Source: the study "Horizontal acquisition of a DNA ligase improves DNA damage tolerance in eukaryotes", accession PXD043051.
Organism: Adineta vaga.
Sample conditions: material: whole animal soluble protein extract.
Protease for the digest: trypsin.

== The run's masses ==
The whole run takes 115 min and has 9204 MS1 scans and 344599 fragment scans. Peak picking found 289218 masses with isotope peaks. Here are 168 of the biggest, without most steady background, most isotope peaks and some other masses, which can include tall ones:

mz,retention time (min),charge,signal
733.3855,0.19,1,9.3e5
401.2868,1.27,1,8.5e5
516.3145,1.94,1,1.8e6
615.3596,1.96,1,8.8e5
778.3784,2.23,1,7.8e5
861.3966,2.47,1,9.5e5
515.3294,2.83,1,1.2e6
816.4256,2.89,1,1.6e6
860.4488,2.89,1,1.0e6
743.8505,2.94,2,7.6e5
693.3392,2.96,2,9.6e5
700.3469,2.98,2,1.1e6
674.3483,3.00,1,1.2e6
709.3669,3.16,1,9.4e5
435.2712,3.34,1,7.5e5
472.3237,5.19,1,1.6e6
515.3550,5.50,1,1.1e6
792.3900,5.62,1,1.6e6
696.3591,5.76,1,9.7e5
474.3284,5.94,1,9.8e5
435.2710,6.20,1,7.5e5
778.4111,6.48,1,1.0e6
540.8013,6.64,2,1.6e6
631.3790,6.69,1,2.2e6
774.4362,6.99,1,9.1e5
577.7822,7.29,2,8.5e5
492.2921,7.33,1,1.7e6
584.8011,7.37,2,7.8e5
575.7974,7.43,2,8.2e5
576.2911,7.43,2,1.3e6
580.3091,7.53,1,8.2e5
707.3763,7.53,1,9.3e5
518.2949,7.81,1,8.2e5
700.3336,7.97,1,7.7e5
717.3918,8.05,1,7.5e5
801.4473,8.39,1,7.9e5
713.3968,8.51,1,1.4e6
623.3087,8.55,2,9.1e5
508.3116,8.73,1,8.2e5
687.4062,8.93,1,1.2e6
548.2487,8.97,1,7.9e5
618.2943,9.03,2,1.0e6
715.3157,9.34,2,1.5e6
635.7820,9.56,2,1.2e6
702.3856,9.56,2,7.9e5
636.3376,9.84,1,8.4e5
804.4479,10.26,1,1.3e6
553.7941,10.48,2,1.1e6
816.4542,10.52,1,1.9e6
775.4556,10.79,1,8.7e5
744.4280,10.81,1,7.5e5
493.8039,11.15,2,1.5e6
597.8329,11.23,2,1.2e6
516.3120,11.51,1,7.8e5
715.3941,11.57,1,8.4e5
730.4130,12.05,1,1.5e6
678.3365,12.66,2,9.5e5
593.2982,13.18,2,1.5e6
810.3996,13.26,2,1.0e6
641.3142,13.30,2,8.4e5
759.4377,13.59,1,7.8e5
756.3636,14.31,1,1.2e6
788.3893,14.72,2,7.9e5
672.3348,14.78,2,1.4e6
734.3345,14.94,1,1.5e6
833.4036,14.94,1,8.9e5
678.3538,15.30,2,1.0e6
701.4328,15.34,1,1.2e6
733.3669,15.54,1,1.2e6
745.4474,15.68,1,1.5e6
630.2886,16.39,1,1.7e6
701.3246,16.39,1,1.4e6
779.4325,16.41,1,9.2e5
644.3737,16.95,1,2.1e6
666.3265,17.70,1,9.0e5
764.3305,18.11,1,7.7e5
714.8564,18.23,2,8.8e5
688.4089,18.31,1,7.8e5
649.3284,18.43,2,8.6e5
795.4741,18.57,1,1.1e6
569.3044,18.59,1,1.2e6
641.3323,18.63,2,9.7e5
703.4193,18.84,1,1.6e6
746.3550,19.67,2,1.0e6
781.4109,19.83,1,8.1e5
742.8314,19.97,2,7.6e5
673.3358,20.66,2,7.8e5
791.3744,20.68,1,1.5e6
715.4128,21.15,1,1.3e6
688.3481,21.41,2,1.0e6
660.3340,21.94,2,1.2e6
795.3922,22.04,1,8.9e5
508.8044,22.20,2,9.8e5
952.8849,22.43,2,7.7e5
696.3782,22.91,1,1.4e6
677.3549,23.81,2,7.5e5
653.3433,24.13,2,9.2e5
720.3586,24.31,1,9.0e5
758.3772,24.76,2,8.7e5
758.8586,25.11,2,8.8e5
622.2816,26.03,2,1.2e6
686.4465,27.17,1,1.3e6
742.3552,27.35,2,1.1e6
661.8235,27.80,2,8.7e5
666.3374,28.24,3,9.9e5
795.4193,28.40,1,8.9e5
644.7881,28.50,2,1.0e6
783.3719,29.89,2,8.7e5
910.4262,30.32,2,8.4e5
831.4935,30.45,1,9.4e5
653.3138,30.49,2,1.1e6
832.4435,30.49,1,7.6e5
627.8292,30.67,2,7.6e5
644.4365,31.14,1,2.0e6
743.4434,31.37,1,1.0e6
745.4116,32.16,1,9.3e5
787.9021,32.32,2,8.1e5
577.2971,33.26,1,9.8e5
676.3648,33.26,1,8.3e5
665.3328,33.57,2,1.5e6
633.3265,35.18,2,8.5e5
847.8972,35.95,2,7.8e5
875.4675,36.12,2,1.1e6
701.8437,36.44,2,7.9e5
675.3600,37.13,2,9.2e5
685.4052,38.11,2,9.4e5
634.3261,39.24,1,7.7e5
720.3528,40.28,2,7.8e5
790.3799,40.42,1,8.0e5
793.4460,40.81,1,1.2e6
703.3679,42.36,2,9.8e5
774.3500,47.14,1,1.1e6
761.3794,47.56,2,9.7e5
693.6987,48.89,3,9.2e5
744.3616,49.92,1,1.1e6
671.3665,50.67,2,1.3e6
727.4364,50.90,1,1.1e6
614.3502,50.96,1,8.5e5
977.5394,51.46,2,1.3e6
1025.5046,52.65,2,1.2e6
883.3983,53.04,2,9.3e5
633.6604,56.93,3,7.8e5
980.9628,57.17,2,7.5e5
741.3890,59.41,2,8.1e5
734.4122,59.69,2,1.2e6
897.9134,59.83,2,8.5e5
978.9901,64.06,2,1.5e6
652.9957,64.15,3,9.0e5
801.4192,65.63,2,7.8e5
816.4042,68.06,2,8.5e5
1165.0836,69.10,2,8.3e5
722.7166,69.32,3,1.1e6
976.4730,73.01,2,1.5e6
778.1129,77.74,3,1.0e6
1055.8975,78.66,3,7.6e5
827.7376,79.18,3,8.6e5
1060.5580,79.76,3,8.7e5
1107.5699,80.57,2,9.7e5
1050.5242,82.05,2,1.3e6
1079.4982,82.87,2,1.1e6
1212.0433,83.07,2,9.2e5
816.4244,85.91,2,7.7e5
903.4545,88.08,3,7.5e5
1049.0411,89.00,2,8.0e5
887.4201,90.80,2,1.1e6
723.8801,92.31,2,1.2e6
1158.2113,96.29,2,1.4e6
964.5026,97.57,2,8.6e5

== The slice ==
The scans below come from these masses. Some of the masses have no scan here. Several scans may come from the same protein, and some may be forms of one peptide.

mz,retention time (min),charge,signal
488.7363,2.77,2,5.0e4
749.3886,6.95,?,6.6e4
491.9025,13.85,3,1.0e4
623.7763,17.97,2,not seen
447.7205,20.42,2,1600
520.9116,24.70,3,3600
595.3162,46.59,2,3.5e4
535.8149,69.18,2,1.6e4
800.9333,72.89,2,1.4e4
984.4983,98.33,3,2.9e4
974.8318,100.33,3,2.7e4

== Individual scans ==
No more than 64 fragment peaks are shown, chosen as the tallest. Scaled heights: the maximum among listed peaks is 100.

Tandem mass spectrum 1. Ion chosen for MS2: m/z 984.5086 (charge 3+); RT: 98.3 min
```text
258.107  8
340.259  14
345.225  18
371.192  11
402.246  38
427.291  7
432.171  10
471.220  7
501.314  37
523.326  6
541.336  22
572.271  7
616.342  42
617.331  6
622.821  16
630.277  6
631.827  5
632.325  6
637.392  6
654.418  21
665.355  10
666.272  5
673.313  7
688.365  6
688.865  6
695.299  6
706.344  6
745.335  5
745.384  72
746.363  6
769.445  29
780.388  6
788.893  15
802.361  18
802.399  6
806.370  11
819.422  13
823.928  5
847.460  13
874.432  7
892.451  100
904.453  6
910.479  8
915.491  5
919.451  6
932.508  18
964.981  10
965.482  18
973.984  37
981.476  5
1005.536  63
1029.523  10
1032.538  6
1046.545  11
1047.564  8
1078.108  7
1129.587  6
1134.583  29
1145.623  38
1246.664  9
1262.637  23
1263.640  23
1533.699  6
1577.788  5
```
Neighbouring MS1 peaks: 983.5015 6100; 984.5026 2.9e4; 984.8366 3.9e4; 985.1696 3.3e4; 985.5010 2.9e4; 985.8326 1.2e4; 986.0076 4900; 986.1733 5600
Assignments: -
Assignment: unassigned

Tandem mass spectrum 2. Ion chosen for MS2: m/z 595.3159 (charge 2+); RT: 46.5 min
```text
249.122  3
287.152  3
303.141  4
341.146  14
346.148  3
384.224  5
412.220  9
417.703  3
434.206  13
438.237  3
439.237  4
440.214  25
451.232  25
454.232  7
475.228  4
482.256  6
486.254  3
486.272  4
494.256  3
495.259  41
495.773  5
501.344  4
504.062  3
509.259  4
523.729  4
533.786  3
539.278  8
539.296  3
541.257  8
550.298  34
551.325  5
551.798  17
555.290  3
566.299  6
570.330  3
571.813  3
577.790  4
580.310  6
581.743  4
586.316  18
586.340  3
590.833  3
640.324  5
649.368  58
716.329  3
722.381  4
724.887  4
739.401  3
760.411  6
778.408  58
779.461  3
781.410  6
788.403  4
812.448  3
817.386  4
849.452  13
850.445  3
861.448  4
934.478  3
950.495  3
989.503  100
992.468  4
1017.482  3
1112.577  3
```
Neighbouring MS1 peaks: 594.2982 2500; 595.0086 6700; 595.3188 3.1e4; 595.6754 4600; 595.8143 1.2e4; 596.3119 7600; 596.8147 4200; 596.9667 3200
Assignments:
mz,ion
341.146,internal GT(-18.01)AE
384.224,a5
412.220,b5
434.206,y3-NH3
451.232,y3
486.254,y9-H2O^2
495.259,y9^2
541.257,b6
550.298,y4
551.798,y10^2
586.316,p-H2O^2
640.324,b7
649.368,y5
739.401,b8
760.411,y6-H2O
778.408,y6
849.452,y7
989.503,y9
Assignment: SLGT(-18.01)AEVVFER (70%)
Protein: RRM domain-containing protein (EDS130_LOCUS4273, A0A813S1Y1, Adineta ricciae), if the peptide is right

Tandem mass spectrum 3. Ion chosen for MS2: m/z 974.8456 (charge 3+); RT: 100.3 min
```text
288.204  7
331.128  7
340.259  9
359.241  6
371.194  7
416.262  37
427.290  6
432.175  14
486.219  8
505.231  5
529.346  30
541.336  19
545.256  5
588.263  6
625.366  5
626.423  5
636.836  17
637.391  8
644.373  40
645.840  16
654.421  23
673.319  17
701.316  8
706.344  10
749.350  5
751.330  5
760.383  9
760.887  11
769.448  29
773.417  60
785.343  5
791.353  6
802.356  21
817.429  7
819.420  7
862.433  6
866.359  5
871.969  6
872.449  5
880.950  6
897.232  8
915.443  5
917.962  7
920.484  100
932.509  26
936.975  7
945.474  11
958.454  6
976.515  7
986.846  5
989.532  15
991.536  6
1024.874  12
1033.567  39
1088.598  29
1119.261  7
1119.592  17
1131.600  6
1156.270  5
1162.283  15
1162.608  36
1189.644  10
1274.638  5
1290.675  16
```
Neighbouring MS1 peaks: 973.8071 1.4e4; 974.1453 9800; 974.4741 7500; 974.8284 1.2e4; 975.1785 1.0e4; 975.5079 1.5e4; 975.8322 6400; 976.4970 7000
Assignments: -
Assignment: unassigned

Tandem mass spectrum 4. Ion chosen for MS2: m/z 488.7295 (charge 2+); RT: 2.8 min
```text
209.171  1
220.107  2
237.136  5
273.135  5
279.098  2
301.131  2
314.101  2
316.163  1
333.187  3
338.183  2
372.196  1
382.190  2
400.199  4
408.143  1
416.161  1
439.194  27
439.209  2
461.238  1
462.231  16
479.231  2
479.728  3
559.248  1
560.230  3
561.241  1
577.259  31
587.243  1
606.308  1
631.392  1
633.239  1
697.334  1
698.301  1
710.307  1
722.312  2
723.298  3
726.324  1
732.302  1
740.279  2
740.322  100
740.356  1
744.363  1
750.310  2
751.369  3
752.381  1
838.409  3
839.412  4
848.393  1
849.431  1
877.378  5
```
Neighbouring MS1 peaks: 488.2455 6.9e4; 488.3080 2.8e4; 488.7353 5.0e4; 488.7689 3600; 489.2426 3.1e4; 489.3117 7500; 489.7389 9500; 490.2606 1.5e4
Assignments:
mz,ion
237.136,b2
273.135,internal HY-CO
279.098,internal YD
301.131,internal HY
316.163,y3-NH3
333.187,y3
382.190,b3-H2O
400.199,b3
408.143,internal YDE
439.194,y7^2
462.231,y4
479.728,p-H2O^2
559.248,y5-H2O
560.230,y5-NH3
577.259,y5
722.312,y6-H2O
723.298,y6-NH3
740.322,y6
877.378,y7
Assignment: VHYDESGR(+14.02) (65%) or VHYDE(+14.02)SGR (20%)
Same sequence; the site is what is uncertain.
Protein: RRM domain-containing protein (EDS130_LOCUS4273, A0A813S1Y1, Adineta ricciae)

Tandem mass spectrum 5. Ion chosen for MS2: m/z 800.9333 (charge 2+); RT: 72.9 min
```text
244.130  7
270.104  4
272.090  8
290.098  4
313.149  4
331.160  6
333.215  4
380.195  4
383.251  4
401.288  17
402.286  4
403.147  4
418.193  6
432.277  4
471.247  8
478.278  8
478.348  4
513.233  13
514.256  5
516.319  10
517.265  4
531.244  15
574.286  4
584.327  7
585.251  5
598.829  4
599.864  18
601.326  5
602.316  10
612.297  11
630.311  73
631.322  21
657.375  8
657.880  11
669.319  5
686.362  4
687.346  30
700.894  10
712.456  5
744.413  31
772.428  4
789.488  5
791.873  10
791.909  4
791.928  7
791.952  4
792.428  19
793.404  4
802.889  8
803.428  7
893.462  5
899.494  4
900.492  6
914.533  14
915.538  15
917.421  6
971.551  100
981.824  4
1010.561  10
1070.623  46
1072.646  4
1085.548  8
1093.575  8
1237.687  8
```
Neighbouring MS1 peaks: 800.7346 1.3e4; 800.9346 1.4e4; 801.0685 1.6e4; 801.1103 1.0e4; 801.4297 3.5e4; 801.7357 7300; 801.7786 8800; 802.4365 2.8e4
Assignments:
mz,ion
244.130,internal DK
313.149,internal SDK-H2O
331.160,internal SDK
401.288,y3
516.319,y4
602.316,a6
612.297,b6-H2O
630.311,b6
669.319,b7-H2O
791.928,p-H2O^2
914.533,y8
915.538,y8 13C
971.551,y9
1085.548,b11
Assignment: ADSDKLGLGLDDIIR (90%)
Protein: a variant or close relative of RRM domain-containing protein (EDS130_LOCUS4273, A0A813S1Y1, Adineta ricciae)

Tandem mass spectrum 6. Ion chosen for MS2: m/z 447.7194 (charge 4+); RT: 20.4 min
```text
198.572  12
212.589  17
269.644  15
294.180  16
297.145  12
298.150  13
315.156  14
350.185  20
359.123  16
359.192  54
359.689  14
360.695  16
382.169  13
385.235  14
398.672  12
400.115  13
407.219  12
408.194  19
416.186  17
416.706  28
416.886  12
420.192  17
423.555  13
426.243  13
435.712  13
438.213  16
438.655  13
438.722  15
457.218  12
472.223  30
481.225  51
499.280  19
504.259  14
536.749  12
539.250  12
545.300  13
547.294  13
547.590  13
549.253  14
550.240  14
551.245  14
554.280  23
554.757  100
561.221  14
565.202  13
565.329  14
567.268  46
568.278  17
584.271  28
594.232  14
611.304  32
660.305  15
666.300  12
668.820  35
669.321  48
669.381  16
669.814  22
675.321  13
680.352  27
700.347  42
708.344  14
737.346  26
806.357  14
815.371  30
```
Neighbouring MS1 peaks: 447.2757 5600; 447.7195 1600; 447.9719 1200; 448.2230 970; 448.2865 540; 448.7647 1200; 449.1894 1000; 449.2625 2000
Assignments:
mz,ion
350.185,y6-H2O^2
359.192,y6^2
385.235,y3-NH3
408.194,y7-NH3^2
416.706,y7^2
472.223,y8-H2O^2
481.225,y8^2
499.280,y4-NH3
549.253,b4-H2O
550.240,b4-NH3
554.757,y9^2
567.268,b4
584.271,b9-H2O^2
611.304,y10^2
660.305,y11-NH3^2
668.820,y11^2
669.321,y11^2 13C
680.352,b5
700.347,y6-NH3
737.346,y12^2
815.371,y7-NH3
Assignment: WKHDLFEDNSNR(+14.02)GR (75%) or WKHDLFEDNSNRGR(+14.02) (5%)
Same sequence; the site is what is uncertain.
Protein: RRM domain-containing protein (EDS130_LOCUS4273, A0A813S1Y1, Adineta ricciae)

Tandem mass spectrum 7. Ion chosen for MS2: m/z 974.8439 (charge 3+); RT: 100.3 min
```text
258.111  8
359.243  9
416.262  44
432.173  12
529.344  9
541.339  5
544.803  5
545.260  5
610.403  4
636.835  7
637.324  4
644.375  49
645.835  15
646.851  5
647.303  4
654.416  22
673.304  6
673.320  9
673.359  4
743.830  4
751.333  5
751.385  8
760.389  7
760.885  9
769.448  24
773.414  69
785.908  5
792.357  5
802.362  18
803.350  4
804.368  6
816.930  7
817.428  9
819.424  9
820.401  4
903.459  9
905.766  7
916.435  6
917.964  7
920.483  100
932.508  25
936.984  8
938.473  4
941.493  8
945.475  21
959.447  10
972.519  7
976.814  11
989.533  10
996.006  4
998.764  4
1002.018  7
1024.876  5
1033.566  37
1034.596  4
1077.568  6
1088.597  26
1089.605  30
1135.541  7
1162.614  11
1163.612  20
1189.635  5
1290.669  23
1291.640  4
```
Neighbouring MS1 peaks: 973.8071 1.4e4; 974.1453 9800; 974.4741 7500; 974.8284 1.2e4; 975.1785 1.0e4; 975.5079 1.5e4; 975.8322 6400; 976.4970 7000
Assignments: -
Assignment: unidentified

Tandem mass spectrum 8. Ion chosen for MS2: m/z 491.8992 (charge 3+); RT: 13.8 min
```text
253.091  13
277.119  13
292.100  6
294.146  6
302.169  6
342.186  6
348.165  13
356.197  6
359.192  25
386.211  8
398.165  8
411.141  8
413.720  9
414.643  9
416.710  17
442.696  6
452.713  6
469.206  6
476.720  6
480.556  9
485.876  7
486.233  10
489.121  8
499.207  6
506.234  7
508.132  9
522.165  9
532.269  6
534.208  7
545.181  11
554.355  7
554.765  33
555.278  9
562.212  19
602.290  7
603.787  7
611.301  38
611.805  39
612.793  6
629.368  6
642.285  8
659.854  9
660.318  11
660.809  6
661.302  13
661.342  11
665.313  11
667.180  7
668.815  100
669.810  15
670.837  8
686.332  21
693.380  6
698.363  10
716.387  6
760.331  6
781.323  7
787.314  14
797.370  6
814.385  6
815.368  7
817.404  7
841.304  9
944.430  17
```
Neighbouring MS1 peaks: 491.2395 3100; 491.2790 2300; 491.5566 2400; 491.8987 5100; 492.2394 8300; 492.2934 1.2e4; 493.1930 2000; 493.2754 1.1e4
Assignments:
mz,ion
253.091,b2
302.169,y5^2
342.186,internal NR(+14.02)G
348.165,b3-H2O
359.192,y6^2
416.710,y7^2
486.233,p-NH3^3
554.765,y9^2
602.290,y10-H2O^2
611.301,y10^2
611.805,y10^2 13C
642.285,b5
668.815,y11^2
814.385,y7-H2O
815.368,y7-NH3
944.430,y8-NH3
Assignment: HDLFEDNSNR(+14.02)GR (50%) or HDLFED(+14.02)NSNRGR (30%)
Same sequence; the site is what is uncertain.
Protein: RRM domain-containing protein (EDS130_LOCUS4273, A0A813S1Y1, Adineta ricciae), if the peptide is right

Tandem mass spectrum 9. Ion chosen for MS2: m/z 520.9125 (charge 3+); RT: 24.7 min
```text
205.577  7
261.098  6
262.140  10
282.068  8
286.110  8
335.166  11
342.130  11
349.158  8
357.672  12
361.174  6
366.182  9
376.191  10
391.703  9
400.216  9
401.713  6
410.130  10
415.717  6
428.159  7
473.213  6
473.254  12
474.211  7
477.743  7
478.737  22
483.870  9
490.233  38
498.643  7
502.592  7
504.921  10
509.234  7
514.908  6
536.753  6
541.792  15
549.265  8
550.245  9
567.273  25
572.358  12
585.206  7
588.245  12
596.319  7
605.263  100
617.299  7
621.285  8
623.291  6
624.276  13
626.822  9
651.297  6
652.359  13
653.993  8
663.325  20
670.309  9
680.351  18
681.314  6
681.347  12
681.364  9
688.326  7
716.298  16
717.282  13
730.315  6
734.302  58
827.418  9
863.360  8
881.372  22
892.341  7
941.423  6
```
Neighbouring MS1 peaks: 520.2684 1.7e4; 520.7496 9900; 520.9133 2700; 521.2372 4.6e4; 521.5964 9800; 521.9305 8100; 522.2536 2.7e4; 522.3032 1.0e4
Assignments:
mz,ion
376.191,y3
473.213,y4-NH3
478.737,b7^2
490.233,y4
514.908,p-H2O^3
549.265,b4-H2O
550.245,b4-NH3
567.273,b4
588.245,y5-NH3
605.263,y5
652.359,a5
663.325,b5-NH3
680.351,b5
716.298,y6-H2O
717.282,y6-NH3
734.302,y6
827.418,b6
863.360,y7-H2O
881.372,y7
Assignment: WKHDLFEDNSNR (99%)
Protein: RRM domain-containing protein (EDS130_LOCUS4273, A0A813S1Y1, Adineta ricciae)

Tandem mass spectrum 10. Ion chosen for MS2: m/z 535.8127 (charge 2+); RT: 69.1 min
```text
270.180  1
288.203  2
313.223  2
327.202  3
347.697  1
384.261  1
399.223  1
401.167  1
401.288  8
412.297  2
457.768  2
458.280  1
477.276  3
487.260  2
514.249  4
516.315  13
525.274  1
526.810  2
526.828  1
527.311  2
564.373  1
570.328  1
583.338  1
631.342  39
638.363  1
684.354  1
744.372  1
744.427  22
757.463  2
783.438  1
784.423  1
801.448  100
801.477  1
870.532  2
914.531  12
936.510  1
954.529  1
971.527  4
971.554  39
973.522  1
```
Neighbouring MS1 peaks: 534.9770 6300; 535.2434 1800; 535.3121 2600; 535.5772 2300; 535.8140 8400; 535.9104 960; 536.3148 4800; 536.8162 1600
Assignments:
mz,ion
270.180,b3
288.203,y2
327.202,b4
384.261,y3-NH3
399.223,internal LGLD
401.167,internal GLDD
401.288,y3
457.768,y8^2
477.276,y9-H2O^2
516.315,y4
526.810,p-H2O^2
527.311,p-H2O^2 13C
631.342,y5
744.427,y6
784.423,y7-NH3
801.448,y7
914.531,y8
954.529,y9-NH3
971.554,y9
Assignment: VGLGLDDIIR (99%)
Protein: a variant or close relative of RRM domain-containing protein (EDS130_LOCUS4273, A0A813S1Y1, Adineta ricciae)

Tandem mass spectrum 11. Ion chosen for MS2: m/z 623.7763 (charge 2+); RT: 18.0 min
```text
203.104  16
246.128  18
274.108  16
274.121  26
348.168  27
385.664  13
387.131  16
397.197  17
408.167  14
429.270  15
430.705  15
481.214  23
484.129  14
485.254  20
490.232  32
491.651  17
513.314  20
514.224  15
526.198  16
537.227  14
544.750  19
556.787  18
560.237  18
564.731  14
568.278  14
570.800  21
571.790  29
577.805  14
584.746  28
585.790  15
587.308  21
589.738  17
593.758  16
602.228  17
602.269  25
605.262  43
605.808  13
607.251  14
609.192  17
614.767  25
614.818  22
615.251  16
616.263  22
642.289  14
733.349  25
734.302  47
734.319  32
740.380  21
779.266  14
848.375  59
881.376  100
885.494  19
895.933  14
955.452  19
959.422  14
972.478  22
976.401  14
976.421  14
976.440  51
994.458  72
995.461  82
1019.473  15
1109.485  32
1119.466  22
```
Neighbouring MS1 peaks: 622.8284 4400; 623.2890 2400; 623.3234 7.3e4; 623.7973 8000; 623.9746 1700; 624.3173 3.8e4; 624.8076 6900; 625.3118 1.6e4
Compared with scan 9, this peptide measures about 314.18 Da lighter. Recurring here: that scan's y4, y5, y6 and y7.
Assignments:
mz,ion
348.168,b3-H2O
490.232,y4
605.262,y5
614.767,p-H2O^2
642.289,b5
734.302,y6
881.376,y7
976.440,y8-H2O
994.458,y8
995.461,y8 13C
1109.485,y9
Assignment: HDLFEDNSNR (99%)
Protein: RRM domain-containing protein (EDS130_LOCUS4273, A0A813S1Y1, Adineta ricciae)

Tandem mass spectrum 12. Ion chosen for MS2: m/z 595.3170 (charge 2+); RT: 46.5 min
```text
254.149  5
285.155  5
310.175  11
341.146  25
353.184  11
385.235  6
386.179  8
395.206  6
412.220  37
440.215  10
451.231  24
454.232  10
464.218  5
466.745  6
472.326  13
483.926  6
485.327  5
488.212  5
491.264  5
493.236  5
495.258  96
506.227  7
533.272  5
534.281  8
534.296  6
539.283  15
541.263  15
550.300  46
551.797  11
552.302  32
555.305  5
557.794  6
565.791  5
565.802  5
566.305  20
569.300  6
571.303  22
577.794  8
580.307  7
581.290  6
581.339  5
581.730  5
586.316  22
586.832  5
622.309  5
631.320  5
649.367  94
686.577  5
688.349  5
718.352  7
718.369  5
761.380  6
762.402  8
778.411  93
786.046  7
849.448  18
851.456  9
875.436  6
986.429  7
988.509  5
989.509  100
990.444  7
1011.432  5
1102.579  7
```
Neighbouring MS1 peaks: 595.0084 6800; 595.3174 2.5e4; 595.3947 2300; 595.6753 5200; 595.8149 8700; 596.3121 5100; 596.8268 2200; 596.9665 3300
Assignments:
mz,ion
254.149,internal LGT(-18.01)
341.146,internal GT(-18.01)AE
412.220,b5
451.231,y3
466.745,y8^2
495.258,y9^2
533.272,y4-NH3
541.263,b6
550.300,y4
551.797,y10^2
586.316,p-H2O^2
649.367,y5
761.380,y6-NH3
778.411,y6
849.448,y7
989.509,y9
Assignment: SLGT(-18.01)AEVVFER (90%)
Protein: RRM domain-containing protein (EDS130_LOCUS4273, A0A813S1Y1, Adineta ricciae)

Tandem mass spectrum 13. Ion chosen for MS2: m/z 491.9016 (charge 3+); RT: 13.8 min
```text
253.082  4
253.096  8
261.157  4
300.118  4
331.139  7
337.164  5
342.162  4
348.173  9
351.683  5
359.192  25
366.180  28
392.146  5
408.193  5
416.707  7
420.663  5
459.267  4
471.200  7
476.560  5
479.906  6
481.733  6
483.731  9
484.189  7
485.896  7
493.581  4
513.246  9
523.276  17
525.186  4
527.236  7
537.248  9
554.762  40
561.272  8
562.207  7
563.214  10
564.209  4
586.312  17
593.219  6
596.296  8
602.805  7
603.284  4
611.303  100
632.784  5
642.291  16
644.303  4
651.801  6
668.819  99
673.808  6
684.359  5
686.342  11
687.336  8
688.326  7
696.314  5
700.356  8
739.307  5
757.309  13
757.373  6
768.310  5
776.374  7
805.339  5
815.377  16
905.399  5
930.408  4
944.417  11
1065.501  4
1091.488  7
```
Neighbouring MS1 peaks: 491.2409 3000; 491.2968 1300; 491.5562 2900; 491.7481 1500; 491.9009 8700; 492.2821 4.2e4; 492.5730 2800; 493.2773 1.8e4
Assignments:
mz,ion
253.096,b2
348.173,b3-H2O
359.192,y6^2
366.180,b3
392.146,internal FED
408.193,y7-NH3^2
416.707,y7^2
485.896,p-H2O^3
513.246,b4
554.762,y9^2
586.312,y5-NH3
611.303,y10^2
642.291,b5
668.819,y11^2
700.356,y6-NH3
739.307,b6-H2O
757.309,b6
815.377,y7-NH3
944.417,y8-NH3
1091.488,y9-NH3
Assignment: HDLFEDNSNR(+14.02)GR (75%) or HDLFEDNSNRGR(+14.02) (5%)
Same sequence; the site is what is uncertain.
Protein: RRM domain-containing protein (EDS130_LOCUS4273, A0A813S1Y1, Adineta ricciae)

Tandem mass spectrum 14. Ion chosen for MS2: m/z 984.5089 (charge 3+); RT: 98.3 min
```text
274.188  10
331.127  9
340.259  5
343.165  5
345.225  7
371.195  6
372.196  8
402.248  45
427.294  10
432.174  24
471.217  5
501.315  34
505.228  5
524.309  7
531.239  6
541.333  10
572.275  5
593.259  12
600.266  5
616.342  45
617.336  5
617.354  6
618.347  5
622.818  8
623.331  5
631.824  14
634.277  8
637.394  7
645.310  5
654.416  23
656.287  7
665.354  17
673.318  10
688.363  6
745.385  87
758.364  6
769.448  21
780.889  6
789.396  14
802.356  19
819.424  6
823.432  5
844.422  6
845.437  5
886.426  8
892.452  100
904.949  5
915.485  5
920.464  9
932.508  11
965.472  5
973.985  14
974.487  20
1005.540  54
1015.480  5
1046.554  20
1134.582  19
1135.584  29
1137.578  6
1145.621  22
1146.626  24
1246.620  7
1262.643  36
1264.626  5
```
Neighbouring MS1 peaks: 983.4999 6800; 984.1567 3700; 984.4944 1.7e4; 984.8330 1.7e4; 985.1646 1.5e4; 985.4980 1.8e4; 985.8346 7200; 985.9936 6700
Assignments: -
Assignment: unassigned

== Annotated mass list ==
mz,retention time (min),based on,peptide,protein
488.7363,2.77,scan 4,VHYDESGR(+14.02) (site uncertain),RRM domain-containing protein (A0A813S1Y1)
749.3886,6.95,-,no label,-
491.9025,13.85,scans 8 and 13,HDLFEDNSNR(+14.02)GR (site uncertain),RRM domain-containing protein (A0A813S1Y1)
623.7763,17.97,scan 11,HDLFEDNSNR,RRM domain-containing protein (A0A813S1Y1)
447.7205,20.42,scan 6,WKHDLFEDNSNR(+14.02)GR (site uncertain),RRM domain-containing protein (A0A813S1Y1)
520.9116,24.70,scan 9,WKHDLFEDNSNR,RRM domain-containing protein (A0A813S1Y1)
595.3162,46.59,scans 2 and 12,SLGT(-18.01)AEVVFER,RRM domain-containing protein (A0A813S1Y1)
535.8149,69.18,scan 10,VGLGLDDIIR,a variant or close relative of RRM domain-containing protein (A0A813S1Y1)
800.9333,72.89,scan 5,ADSDKLGLGLDDIIR,a variant or close relative of RRM domain-containing protein (A0A813S1Y1)
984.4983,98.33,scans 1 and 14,no label,-
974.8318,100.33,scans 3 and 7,no label,-

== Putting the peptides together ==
- Scans 4, 5, 6, 9, 10, 11, 12 and 13: 8 peptides of RRM domain-containing protein (EDS130_LOCUS4273, A0A813S1Y1, Adineta ricciae) or of its close relatives. Scans 2 and 8 may belong here too.